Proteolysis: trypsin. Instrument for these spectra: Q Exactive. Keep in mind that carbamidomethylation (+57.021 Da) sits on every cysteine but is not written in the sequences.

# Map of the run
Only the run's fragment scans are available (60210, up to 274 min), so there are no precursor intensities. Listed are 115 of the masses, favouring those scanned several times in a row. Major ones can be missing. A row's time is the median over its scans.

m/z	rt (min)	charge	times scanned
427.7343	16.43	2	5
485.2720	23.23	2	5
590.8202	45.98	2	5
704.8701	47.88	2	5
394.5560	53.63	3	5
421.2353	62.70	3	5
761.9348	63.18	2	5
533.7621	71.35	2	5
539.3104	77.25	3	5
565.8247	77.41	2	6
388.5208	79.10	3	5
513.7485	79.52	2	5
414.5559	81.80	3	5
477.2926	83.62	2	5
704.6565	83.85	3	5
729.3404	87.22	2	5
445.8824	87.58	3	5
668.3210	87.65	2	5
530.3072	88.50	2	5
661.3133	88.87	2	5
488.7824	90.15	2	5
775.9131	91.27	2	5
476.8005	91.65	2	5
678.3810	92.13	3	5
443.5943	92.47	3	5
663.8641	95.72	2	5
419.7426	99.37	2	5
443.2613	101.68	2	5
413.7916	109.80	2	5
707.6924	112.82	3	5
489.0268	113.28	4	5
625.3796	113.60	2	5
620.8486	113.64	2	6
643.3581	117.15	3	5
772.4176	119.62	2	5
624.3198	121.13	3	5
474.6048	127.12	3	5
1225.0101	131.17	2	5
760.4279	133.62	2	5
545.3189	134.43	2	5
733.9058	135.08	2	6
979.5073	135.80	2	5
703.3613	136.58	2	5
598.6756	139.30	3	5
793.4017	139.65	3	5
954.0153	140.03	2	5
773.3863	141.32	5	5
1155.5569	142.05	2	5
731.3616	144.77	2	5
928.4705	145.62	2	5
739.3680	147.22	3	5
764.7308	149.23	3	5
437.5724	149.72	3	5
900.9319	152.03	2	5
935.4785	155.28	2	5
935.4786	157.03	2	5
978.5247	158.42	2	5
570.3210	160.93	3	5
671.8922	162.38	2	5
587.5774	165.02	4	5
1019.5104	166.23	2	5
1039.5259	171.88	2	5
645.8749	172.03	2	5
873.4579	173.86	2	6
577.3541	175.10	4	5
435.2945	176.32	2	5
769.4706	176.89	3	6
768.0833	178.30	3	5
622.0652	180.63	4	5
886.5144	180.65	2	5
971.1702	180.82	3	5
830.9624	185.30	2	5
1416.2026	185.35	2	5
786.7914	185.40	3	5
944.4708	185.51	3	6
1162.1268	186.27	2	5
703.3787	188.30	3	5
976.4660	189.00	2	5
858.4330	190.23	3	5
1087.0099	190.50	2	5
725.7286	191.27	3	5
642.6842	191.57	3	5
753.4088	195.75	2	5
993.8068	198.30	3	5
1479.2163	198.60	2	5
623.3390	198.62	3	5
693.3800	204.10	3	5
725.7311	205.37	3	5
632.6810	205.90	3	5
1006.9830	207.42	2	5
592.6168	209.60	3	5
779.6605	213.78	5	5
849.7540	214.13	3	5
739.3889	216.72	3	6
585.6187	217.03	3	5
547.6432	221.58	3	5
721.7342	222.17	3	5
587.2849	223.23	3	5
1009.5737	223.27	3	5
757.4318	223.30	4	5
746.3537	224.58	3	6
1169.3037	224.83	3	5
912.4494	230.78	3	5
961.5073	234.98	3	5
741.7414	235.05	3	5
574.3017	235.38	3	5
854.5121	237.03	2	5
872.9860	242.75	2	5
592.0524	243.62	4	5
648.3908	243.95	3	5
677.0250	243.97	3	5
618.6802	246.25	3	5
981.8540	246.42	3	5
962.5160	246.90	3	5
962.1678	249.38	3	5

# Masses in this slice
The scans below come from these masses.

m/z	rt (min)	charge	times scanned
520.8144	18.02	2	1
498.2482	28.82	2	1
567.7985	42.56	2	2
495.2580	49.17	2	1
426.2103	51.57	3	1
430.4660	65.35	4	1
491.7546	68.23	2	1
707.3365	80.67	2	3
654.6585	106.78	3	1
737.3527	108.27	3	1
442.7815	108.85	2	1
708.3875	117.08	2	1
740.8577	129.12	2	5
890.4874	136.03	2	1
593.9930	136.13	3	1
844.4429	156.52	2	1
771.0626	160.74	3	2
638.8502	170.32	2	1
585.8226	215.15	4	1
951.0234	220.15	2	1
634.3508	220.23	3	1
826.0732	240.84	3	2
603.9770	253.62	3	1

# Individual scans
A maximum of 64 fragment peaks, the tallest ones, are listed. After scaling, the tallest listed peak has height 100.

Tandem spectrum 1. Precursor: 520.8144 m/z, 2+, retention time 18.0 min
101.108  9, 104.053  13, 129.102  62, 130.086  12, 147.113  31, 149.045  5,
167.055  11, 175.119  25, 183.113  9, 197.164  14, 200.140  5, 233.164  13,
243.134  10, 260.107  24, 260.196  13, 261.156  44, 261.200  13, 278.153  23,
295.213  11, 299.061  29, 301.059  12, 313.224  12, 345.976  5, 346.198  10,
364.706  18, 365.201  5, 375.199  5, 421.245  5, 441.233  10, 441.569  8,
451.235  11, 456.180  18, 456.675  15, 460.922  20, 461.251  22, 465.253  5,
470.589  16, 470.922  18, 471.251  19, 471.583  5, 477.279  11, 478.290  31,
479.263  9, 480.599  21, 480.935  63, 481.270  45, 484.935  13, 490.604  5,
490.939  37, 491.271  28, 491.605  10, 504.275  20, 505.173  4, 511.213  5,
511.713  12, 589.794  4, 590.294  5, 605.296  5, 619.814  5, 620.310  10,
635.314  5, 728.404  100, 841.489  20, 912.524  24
Proposed peptide: KALPVNKDR [60%]
Peak identities: 175.119 y1 | 728.404 y6 | 364.706 y6++ | 841.489 y7 | 421.245 y7++ | 912.524 y8 | 200.140 b2 | 313.224 b3 | 183.113 b2-NH3 | 295.213 b3-H2O | 101.108 a1

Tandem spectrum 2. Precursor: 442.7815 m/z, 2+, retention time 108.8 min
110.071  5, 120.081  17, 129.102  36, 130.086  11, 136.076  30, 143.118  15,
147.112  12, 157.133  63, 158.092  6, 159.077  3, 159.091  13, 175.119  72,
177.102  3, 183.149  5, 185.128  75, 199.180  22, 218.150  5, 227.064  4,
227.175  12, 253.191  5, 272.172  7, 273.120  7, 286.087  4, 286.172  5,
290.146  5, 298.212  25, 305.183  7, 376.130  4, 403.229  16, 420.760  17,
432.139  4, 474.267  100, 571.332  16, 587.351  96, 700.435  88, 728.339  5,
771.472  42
Proposed peptide: LALLAIDR [99%]
Peak identities: 175.119 y1 | 290.146 y2 | 403.229 y3 | 474.267 y4 | 587.351 y5 | 700.435 y6 | 771.472 y7 | 185.128 b2 | 298.212 b3 | 158.092 y1-NH3 | 273.120 y2-NH3 | 157.133 a2 | 199.180 int. LL-CO | 227.175 int. LL

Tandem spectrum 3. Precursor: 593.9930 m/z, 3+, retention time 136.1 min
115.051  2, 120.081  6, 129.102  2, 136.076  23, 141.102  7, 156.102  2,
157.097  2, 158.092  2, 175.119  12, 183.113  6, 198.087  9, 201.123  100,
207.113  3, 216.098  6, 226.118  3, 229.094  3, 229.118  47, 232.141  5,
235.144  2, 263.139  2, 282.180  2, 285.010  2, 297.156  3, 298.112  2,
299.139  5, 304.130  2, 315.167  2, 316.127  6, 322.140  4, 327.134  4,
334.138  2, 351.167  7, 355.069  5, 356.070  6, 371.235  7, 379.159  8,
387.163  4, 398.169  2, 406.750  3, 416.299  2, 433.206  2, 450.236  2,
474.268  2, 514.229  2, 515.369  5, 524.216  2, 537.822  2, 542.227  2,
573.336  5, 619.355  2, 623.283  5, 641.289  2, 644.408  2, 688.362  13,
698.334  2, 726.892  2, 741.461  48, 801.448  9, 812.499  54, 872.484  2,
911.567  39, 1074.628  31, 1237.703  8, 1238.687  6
Proposed peptide: DLVGSAYYVAPEVLKR [98%]
Peak identities: 175.119 y1 | 416.299 y3 | 515.369 y4 | 644.408 y5 | 741.461 y6 | 371.235 y6++ | 812.499 y7 | 406.750 y7++ | 911.567 y8 | 1074.628 y9 | 537.822 y9++ | 1237.703 y10 | 619.355 y10++ | 726.892 y13++ | 229.118 b2 | 158.092 y1-NH3 | 201.123 a2 | 129.102 int. VG-CO | 157.097 int. VG | 198.087 int. GSA-H2O | 216.098 int. GSA | 235.144 int. YV-CO | 263.139 int. YV | 299.139 int. YY-CO | 304.130 int. SAY-H2O | 315.167 int. VGSA | 322.140 int. SAY | 327.134 int. YY | 379.159 int. GSAY | 398.169 int. AYY | 136.076 immonium Y

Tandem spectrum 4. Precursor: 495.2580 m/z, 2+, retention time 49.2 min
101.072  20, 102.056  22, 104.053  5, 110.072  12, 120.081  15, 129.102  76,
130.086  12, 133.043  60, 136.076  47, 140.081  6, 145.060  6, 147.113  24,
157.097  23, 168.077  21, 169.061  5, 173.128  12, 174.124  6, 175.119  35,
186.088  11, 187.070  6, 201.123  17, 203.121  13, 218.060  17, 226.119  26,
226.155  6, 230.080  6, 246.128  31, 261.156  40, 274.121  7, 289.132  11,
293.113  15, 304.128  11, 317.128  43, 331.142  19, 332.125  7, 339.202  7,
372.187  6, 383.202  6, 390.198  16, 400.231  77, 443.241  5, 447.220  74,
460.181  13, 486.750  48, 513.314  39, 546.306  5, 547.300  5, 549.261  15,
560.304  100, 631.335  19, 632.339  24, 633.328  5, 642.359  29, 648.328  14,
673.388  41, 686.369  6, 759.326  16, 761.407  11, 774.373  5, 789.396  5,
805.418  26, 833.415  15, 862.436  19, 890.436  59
Proposed peptide: VGCIIGEGGK [70%]; else VGCILGEGGK [25%]
Peak identities for the leading candidate: 147.113 y1 | 261.156 y3 | 390.198 y4 | 447.220 y5 | 560.304 y6 | 673.388 y7 | 833.415 y8 | 890.436 y9 | 157.097 b2 | 317.128 b3 | 130.086 y1-NH3 | 372.187 y4-H2O | 129.102 a2 | 289.132 a3 | 169.061 int. GE-H2O | 187.070 int. GE | 218.060 int. GC | 246.128 int. CI-CO | 274.121 int. CI | 331.142 int. GCI | 102.056 immonium E | 133.043 immonium C(cam)

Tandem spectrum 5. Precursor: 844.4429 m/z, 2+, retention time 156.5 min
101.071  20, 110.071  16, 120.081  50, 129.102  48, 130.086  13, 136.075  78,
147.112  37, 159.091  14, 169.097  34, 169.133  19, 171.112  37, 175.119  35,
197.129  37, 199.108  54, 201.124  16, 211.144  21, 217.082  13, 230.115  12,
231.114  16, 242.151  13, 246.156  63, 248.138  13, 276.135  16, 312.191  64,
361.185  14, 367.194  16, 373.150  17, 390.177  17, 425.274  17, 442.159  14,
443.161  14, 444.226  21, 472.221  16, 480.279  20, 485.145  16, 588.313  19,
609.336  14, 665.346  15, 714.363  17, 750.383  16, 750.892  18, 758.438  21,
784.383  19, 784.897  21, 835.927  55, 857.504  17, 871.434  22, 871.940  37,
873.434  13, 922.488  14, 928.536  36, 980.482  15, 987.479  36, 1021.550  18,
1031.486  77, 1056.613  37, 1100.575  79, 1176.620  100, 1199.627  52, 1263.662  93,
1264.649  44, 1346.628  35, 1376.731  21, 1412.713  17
Proposed peptide: QFNVVLNGLDNLDAR [99%]
Peak identities: 175.119 y1 | 246.156 y2 | 361.185 y3 | 873.434 y8 | 987.479 y9 | 1199.627 y11 | 276.135 b2 | 390.177 b3 | 588.313 b5 | 1100.575 b10 | 373.150 b3-NH3 | 472.221 b4-NH3 | 101.071 a1 | 248.138 a2 | 835.927 p-NH3++ | 120.081 immonium F

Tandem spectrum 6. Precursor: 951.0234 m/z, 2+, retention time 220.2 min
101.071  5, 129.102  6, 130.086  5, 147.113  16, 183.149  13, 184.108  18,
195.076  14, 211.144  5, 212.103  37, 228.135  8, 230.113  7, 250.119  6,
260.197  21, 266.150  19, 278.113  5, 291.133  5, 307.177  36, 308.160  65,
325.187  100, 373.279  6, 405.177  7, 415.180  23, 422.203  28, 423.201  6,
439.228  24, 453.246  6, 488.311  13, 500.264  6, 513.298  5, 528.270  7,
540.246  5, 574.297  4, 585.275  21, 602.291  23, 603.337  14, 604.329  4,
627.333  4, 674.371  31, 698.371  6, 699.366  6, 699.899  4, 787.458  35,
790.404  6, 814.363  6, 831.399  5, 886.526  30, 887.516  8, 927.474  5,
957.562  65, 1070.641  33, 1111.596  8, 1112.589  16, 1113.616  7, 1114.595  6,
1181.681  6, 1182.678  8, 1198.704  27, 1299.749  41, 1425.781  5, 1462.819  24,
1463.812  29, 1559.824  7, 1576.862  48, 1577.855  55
Proposed peptide: NPINYTQIAVLADDILK [99%]
Peak identities: 147.113 y1 | 260.197 y2 | 373.279 y3 | 488.311 y4 | 603.337 y5 | 674.371 y6 | 787.458 y7 | 886.526 y8 | 957.562 y9 | 1070.641 y10 | 1198.704 y11 | 1299.749 y12 | 1462.819 y13 | 1576.862 y14 | 212.103 b2 | 325.187 b3 | 439.228 b4 | 602.291 b5 | 831.399 b7 | 1114.595 b10 | 129.102 y1-H2O | 130.086 y1-NH3 | 1181.681 y11-NH3 | 1559.824 y14-NH3 | 195.076 b2-NH3 | 307.177 b3-H2O | 308.160 b3-NH3 | 422.203 b4-NH3 | 585.275 b5-NH3 | 814.363 b7-NH3 | 184.108 a2 | 574.297 a5 | 183.149 int. PI-CO | 211.144 int. PI | 228.135 int. IN | 230.113 int. TQ | 250.119 int. NY-CO | 278.113 int. NY | 415.180 int. LADD | 101.071 immonium Q | 1182.678 y11-NH3 M+1 | 1463.812 y13 M+1 | 1577.855 y14 M+1

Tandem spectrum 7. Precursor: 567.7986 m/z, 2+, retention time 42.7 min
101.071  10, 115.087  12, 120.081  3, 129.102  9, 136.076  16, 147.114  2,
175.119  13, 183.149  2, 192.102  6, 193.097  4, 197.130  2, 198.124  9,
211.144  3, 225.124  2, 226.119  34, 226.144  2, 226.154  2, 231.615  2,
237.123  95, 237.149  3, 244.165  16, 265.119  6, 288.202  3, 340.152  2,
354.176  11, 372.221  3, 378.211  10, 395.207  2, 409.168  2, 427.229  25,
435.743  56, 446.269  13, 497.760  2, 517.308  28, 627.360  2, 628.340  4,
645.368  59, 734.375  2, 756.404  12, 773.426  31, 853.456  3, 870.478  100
Proposed peptide: TYPQQAGTIR [99%]
Peak identities: 175.119 y1 | 288.202 y2 | 446.269 y4 | 517.308 y5 | 645.368 y6 | 773.426 y7 | 870.478 y8 | 435.743 y8++ | 265.119 b2 | 372.221 y3-NH3 | 627.360 y6-H2O | 628.340 y6-NH3 | 756.404 y7-NH3 | 378.211 y7-H2O++ | 853.456 y8-NH3 | 427.229 y8-NH3++ | 237.123 a2 | 198.124 int. PQ-CO | 226.119 int. PQ | 354.176 int. PQQ | 101.071 immonium Q | 136.076 immonium Y

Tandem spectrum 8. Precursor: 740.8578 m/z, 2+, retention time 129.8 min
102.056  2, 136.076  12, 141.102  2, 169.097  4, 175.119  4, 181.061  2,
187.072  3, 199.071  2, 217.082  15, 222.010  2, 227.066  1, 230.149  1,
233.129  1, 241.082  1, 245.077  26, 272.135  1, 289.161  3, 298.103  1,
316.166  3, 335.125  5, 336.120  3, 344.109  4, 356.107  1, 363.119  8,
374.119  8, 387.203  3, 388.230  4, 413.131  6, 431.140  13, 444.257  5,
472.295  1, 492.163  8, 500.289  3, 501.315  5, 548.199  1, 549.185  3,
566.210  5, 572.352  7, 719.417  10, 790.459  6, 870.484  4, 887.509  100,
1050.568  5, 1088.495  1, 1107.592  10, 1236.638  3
Proposed peptide: DEEGYPAFALVNR [99%]
Peak identities: 175.119 y1 | 289.161 y2 | 388.230 y3 | 501.315 y4 | 572.352 y5 | 719.417 y6 | 790.459 y7 | 887.509 y8 | 444.257 y8++ | 1050.568 y9 | 1107.592 y10 | 1236.638 y11 | 245.077 b2 | 374.119 b3 | 431.140 b4 | 272.135 y2-NH3 | 870.484 y8-NH3 | 227.066 b2-H2O | 356.107 b3-H2O | 413.131 b4-H2O | 217.082 a2 | 141.102 int. PA-CO | 169.097 int. PA | 187.072 int. EG | 316.166 int. PAF | 387.203 int. PAFA | 500.289 int. PAFAL | 102.056 immonium E | 136.076 immonium Y

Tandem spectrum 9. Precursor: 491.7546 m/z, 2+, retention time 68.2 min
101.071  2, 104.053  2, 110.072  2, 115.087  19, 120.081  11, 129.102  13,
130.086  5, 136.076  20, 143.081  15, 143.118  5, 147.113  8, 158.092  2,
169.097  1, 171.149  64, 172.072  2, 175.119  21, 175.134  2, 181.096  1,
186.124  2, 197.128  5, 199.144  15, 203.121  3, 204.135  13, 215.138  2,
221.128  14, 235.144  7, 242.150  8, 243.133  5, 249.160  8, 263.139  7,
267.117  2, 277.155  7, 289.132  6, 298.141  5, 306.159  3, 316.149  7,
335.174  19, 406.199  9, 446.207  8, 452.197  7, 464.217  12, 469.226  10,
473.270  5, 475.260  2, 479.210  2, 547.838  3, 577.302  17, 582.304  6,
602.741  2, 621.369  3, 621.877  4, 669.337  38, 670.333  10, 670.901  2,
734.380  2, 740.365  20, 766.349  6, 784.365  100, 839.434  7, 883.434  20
Proposed peptide: VVDSLYMR [99%]
Peak identities: 175.119 y1 | 306.159 y2 | 469.226 y3 | 582.304 y4 | 669.337 y5 | 335.174 y5++ | 784.365 y6 | 883.434 y7 | 199.144 b2 | 158.092 y1-NH3 | 289.132 y2-NH3 | 452.197 y3-NH3 | 766.349 y6-H2O | 171.149 a2 | 249.160 int. LY-CO | 277.155 int. LY | 298.141 int. DSL-H2O | 316.149 int. DSL | 479.210 int. DSLY | 104.053 immonium M | 136.076 immonium Y

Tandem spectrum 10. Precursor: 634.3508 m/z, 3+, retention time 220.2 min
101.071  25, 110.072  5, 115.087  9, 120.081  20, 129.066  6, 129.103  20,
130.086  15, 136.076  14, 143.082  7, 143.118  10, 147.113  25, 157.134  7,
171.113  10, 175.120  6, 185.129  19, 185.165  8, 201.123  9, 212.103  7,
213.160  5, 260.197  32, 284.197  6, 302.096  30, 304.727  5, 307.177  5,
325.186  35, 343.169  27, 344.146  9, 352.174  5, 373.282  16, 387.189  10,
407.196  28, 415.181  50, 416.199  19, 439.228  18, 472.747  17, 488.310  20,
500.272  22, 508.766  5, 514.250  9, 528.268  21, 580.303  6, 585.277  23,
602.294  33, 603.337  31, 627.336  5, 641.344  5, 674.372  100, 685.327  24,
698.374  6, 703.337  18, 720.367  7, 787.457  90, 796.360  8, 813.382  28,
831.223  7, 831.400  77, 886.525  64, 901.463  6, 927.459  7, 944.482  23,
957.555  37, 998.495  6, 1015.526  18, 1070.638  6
The same neutral mass as scan 6, in a different charge state and at about the same time. The peaks in common include scan 6's y3, y4, y5, y6, y7, y8, y9 and y10.
Proposed peptide: NPINYTQIAVLADDILK [95%]
Peak identities: 147.113 y1 | 260.197 y2 | 373.282 y3 | 488.310 y4 | 603.337 y5 | 674.372 y6 | 787.457 y7 | 886.525 y8 | 957.555 y9 | 1070.638 y10 | 212.103 b2 | 325.186 b3 | 439.228 b4 | 602.294 b5 | 703.337 b6 | 831.400 b7 | 944.482 b8 | 1015.526 b9 | 129.103 y1-H2O | 130.086 y1-NH3 | 307.177 b3-H2O | 685.327 b6-H2O | 813.382 b7-H2O | 927.459 b8-NH3 | 998.495 b9-NH3 | 143.118 int. AV-CO | 157.134 int. IA-CO | 171.113 int. AV | 185.129 int. IA | 185.165 int. VL-CO | 213.160 int. VL | 284.197 int. IAV | 302.096 int. ADD | 344.146 int. DDI | 415.181 int. LADD | 101.071 immonium Q | 136.076 immonium Y

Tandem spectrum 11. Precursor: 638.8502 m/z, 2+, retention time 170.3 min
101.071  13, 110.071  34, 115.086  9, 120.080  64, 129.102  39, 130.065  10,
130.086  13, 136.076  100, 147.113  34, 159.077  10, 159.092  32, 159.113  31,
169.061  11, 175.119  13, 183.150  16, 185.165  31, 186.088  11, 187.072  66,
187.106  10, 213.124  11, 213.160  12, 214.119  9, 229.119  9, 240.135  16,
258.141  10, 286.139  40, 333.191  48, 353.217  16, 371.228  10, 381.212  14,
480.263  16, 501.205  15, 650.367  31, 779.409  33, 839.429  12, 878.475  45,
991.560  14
Proposed peptide: EGVLVEGLFWK [99%]
Peak identities: 147.113 y1 | 333.191 y2 | 480.263 y3 | 650.367 y5 | 779.409 y6 | 878.475 y7 | 991.560 y8 | 187.072 b2 | 286.139 b3 | 129.102 y1-H2O | 130.086 y1-NH3 | 169.061 b2-H2O | 381.212 b4-H2O | 159.077 a2 | 258.141 a3 | 185.165 int. VL-CO | 213.160 int. VL | 229.119 int. VE | 120.080 immonium F | 159.092 immonium W

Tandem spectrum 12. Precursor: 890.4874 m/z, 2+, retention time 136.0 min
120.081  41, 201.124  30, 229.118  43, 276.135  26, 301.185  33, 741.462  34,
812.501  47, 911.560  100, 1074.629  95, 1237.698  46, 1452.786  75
The same neutral mass as scan 3, in a different charge state and at about the same time. Shared peaks include scan 3's b2, y6, y7, y8, y9 and y10.
Proposed peptide: DLVGSAYYVAPEVLKR [90%]
Peak identities: 741.462 y6 | 812.501 y7 | 911.560 y8 | 1074.629 y9 | 1237.698 y10 | 1452.786 y13 | 229.118 b2 | 201.124 a2

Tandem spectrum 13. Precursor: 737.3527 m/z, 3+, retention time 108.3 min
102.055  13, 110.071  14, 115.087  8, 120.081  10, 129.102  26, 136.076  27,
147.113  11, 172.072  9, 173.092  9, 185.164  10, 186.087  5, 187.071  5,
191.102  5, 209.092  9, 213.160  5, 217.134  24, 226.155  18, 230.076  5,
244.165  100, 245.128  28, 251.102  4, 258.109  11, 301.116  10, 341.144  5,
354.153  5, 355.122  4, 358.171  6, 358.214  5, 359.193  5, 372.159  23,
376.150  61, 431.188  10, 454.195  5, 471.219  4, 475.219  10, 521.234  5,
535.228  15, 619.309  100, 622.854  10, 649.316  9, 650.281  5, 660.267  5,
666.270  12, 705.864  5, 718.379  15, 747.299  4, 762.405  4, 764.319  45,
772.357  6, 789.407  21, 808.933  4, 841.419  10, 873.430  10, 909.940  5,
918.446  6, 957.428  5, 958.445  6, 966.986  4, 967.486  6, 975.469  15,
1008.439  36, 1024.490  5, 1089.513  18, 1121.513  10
Proposed peptide: NKDYGGEPFINGEAVPYDPK [99%]
Peak identities: 147.113 y1 | 244.165 y2 | 359.193 y3 | 619.309 y5 | 718.379 y6 | 789.407 y7 | 918.446 y8 | 975.469 y9 | 1089.513 y10 | 358.171 b3 | 521.234 b4 | 764.319 b7 | 431.188 b8++ | 1008.439 b9 | 1121.513 b10 | 129.102 y1-H2O | 226.155 y2-H2O | 958.445 y9-NH3 | 341.144 b3-NH3 | 747.299 b7-NH3 | 172.072 int. NG | 187.071 int. GE | 217.134 int. PF-CO | 245.128 int. PF | 258.109 int. GEA | 358.214 int. PFI | 376.150 int. PYD | 475.219 int. VPYD | 102.055 immonium E | 120.081 immonium F | 136.076 immonium Y

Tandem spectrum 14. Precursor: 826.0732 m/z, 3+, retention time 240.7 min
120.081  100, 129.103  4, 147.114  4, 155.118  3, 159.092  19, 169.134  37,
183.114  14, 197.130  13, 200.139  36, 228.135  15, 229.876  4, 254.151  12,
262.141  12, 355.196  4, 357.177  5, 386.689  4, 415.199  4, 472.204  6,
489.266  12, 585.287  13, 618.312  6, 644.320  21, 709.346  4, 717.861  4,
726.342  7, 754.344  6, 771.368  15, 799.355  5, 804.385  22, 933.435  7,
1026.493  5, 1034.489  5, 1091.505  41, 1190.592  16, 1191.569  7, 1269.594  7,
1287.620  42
Proposed peptide: NLEDLWLSAFPVGTEWENIDK [99%]
Peak identities: 147.114 y1 | 262.141 y2 | 489.266 y4 | 618.312 y5 | 804.385 y6 | 933.435 y7 | 1034.489 y8 | 1091.505 y9 | 1190.592 y10 | 1287.620 y11 | 644.320 y11++ | 717.861 y12++ | 228.135 b2 | 357.177 b3 | 472.204 b4 | 585.287 b5 | 771.368 b6 | 129.103 y1-H2O | 709.346 y12-NH3++ | 754.344 b6-NH3 | 1269.594 b11-NH3 | 200.139 a2 | 169.134 int. PV-CO | 197.130 int. PV | 254.151 int. PVG | 415.199 int. DLW | 120.081 immonium F | 159.092 immonium W

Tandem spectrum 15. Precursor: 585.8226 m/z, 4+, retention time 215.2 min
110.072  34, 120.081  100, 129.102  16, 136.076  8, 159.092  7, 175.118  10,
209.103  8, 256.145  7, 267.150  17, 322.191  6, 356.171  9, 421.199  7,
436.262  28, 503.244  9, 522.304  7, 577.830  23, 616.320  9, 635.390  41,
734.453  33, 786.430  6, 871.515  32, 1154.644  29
Proposed peptide: FFAHLLGTDALPWHVLAYIR [90%]
Peak identities: 175.118 y1 | 522.304 y4 | 635.390 y5 | 734.453 y6 | 871.515 y7 | 436.262 y7++ | 1154.644 y9 | 577.830 y9++ | 503.244 b4 | 616.320 b5 | 786.430 b7 | 267.150 a2 | 209.103 int. AH | 356.171 int. FAH | 421.199 int. PWH | 110.072 immonium H | 120.081 immonium F | 136.076 immonium Y | 159.092 immonium W

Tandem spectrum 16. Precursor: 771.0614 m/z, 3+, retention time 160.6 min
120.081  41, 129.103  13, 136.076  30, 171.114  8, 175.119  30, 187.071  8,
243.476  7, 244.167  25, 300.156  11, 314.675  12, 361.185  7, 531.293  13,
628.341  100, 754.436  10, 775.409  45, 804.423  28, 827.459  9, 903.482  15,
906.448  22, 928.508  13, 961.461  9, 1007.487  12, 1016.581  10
Proposed peptide: none found

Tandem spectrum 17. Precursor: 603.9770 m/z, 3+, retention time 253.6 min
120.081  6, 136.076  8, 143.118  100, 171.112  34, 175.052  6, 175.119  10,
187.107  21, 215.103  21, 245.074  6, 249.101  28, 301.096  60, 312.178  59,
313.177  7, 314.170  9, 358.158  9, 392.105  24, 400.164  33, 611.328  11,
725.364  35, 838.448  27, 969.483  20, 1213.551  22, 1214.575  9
Proposed peptide: GIVDVLDEMLNALDHR [99%]
Peak identities: 175.119 y1 | 312.178 y2 | 611.328 y5 | 725.364 y6 | 838.448 y7 | 969.483 y8 | 1213.551 y10 | 171.112 b2 | 143.118 a2 | 187.107 int. VD-CO | 215.103 int. VD | 245.074 int. DE | 314.170 int. VDV | 358.158 int. LDE

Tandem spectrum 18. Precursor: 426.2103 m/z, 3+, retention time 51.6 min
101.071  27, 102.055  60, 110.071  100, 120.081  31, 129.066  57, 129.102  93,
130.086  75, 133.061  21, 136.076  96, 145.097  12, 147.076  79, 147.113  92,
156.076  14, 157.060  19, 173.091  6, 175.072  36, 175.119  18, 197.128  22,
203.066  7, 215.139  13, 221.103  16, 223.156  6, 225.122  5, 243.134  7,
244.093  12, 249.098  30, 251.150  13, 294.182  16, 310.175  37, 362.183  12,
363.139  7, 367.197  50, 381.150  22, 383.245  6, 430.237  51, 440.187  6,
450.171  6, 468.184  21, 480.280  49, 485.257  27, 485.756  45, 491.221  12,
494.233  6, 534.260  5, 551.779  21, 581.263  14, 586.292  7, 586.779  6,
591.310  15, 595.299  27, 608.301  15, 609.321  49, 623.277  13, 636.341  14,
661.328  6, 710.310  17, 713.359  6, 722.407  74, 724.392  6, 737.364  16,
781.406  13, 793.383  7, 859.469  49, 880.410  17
Proposed peptide: SSDQHLELGYK [99%]
Peak identities: 147.113 y1 | 310.175 y2 | 367.197 y3 | 480.280 y4 | 609.321 y5 | 722.407 y6 | 859.469 y7 | 430.237 y7++ | 551.779 y9++ | 595.299 y10++ | 175.072 b2 | 129.102 y1-H2O | 130.086 y1-NH3 | 591.310 y5-H2O | 485.257 y8-H2O++ | 485.756 y8-NH3++ | 586.292 y10-H2O++ | 586.779 y10-NH3++ | 157.060 b2-H2O | 147.076 a2 | 203.066 int. SD | 215.139 int. LE-CO | 223.156 int. HL-CO | 225.122 int. LE-H2O | 243.134 int. LE | 244.093 int. DQ | 251.150 int. HL | 381.150 int. DQH | 468.184 int. SDQH | 494.233 int. DQHL | 101.071 immonium Q | 102.055 immonium E | 110.071 immonium H | 136.076 immonium Y

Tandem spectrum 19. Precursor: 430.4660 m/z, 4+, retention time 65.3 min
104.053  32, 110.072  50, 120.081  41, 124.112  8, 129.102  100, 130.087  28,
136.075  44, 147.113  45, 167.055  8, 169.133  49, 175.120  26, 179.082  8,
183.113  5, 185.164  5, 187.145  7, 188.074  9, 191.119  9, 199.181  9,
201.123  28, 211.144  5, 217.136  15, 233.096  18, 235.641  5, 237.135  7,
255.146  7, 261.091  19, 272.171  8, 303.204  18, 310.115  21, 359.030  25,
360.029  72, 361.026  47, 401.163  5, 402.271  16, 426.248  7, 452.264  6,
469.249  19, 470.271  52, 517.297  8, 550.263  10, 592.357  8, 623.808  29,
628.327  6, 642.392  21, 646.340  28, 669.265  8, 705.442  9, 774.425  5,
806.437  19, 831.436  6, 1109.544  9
Proposed peptide: LMEVHGDYKEDVGVK [99%]
Peak identities: 147.113 y1 | 303.204 y3 | 402.271 y4 | 517.297 y5 | 646.340 y6 | 774.425 y7 | 469.249 y8++ | 1109.544 y10 | 623.808 y11++ | 129.102 y1-H2O | 130.087 y1-NH3 | 628.327 y6-H2O | 217.136 a2 | 310.115 int. HGD | 401.163 int. EDVG | 104.053 immonium M | 110.072 immonium H | 136.075 immonium Y

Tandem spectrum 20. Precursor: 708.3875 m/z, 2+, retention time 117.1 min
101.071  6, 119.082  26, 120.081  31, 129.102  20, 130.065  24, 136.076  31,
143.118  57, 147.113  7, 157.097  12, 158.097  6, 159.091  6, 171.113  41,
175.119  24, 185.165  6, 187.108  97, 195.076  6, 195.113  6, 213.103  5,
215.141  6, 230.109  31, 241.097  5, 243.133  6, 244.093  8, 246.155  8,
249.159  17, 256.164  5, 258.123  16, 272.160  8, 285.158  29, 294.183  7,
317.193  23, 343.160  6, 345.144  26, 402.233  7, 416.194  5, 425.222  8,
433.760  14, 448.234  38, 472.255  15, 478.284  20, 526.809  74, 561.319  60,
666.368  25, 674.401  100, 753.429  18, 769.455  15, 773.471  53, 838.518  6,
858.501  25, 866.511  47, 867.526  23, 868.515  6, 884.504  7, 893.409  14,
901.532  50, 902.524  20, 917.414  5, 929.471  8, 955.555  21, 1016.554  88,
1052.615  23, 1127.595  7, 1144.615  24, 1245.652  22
Proposed peptide: GITQDQVILMAAR [99%]
Peak identities: 175.119 y1 | 246.155 y2 | 317.193 y3 | 448.234 y4 | 561.319 y5 | 674.401 y6 | 773.471 y7 | 901.532 y8 | 1016.554 y9 | 1144.615 y10 | 1245.652 y11 | 171.113 b2 | 272.160 b3 | 884.504 y8-NH3 | 1127.595 y10-NH3 | 143.118 a2 | 215.141 int. IT | 244.093 int. QD | 343.160 int. DQV | 345.144 int. TQD | 101.071 immonium Q

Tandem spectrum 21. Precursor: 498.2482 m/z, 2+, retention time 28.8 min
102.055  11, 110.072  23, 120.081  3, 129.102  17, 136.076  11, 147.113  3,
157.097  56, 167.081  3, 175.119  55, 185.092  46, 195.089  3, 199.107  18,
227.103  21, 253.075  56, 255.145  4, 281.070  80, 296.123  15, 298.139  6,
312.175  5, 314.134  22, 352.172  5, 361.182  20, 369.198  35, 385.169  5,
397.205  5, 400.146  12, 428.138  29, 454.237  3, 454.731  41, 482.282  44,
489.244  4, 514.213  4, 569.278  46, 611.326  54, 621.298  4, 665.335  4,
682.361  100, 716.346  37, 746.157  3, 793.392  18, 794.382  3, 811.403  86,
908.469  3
Proposed peptide: SPEAEIGHR [99%]
Peak identities: 175.119 y1 | 312.175 y2 | 369.198 y3 | 482.282 y4 | 611.326 y5 | 682.361 y6 | 811.403 y7 | 454.731 y8++ | 185.092 b2 | 314.134 b3 | 385.169 b4 | 514.213 b5 | 352.172 y3-NH3 | 665.335 y6-NH3 | 793.392 y7-H2O | 794.382 y7-NH3 | 397.205 y7-H2O++ | 167.081 b2-H2O | 296.123 b3-H2O | 157.097 a2 | 489.244 p-H2O++ | 195.089 int. GH | 199.107 int. PE-CO | 227.103 int. PE | 298.139 int. PEA | 102.055 immonium E | 110.072 immonium H

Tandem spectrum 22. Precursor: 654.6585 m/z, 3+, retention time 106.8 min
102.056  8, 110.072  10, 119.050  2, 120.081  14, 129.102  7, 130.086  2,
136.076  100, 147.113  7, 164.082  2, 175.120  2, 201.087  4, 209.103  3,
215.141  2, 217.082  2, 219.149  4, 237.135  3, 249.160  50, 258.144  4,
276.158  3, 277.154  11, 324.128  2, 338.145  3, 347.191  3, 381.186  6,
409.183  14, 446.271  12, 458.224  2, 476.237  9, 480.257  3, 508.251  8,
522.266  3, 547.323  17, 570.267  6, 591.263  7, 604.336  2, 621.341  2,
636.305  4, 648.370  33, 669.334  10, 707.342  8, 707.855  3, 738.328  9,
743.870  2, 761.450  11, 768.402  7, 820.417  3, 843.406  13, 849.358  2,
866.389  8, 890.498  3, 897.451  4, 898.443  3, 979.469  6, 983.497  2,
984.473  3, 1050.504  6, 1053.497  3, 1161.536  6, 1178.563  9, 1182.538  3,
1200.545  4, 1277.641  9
Proposed peptide: YLAEAHVQALQFDEAEK [99%]
Peak identities: 147.113 y1 | 276.158 y2 | 347.191 y3 | 476.237 y4 | 591.263 y5 | 738.328 y6 | 866.389 y7 | 979.469 y8 | 1050.504 y9 | 1178.563 y10 | 1277.641 y11 | 707.855 y12++ | 843.406 y15++ | 277.154 b2 | 983.497 b9 | 743.870 b13++ | 129.102 y1-H2O | 130.086 y1-NH3 | 258.144 y2-H2O | 458.224 y4-H2O | 849.358 y7-NH3 | 1161.536 y10-NH3 | 249.160 a2 | 201.087 int. AE | 209.103 int. AH | 237.135 int. HV | 338.145 int. EAH | 409.183 int. AEAH | 102.056 immonium E | 110.072 immonium H | 120.081 immonium F | 136.076 immonium Y
Further peaks fit a co-eluting peptide: VFADHVVESSEITTGITR (3+, m/z 654.34): 175.120 y1 | 446.271 y4 | 547.323 y5 | 570.267 b5 | 648.370 y6 | 669.334 b6 | 761.450 y7 | 768.402 b7 | 890.498 y8 | 897.451 b8 | 984.473 b9 | 1200.545 b11

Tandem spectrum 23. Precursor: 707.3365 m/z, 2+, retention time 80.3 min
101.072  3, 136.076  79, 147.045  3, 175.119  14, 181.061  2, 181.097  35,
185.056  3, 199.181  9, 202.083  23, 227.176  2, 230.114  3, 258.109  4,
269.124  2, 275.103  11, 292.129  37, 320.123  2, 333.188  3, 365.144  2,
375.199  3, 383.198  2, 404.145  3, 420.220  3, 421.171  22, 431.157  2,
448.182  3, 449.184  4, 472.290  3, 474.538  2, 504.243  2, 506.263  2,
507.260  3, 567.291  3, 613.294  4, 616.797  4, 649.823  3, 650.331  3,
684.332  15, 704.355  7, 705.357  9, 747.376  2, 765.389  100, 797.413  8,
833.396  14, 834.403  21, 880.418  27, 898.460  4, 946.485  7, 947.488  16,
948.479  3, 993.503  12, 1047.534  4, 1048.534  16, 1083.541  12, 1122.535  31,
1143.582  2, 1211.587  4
Proposed peptide: unidentified

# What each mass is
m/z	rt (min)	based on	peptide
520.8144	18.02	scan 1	KALPVNKDR (uncertain)
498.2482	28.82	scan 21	SPEAEIGHR
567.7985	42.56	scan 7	TYPQQAGTIR
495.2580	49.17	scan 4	VGCIIGEGGK (I or L uncertain)
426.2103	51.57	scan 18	SSDQHLELGYK
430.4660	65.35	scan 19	LMEVHGDYKEDVGVK
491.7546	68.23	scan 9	VVDSLYMR
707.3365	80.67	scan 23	unassigned
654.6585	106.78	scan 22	YLAEAHVQALQFDEAEK
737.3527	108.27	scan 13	NKDYGGEPFINGEAVPYDPK
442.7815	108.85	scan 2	LALLAIDR
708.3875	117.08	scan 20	GITQDQVILMAAR
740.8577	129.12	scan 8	DEEGYPAFALVNR
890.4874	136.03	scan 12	DLVGSAYYVAPEVLKR
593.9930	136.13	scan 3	DLVGSAYYVAPEVLKR
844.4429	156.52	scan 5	QFNVVLNGLDNLDAR
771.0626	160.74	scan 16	unassigned
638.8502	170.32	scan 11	EGVLVEGLFWK
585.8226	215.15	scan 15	FFAHLLGTDALPWHVLAYIR
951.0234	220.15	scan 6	NPINYTQIAVLADDILK
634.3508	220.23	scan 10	NPINYTQIAVLADDILK
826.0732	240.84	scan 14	NLEDLWLSAFPVGTEWENIDK
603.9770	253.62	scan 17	GIVDVLDEMLNALDHR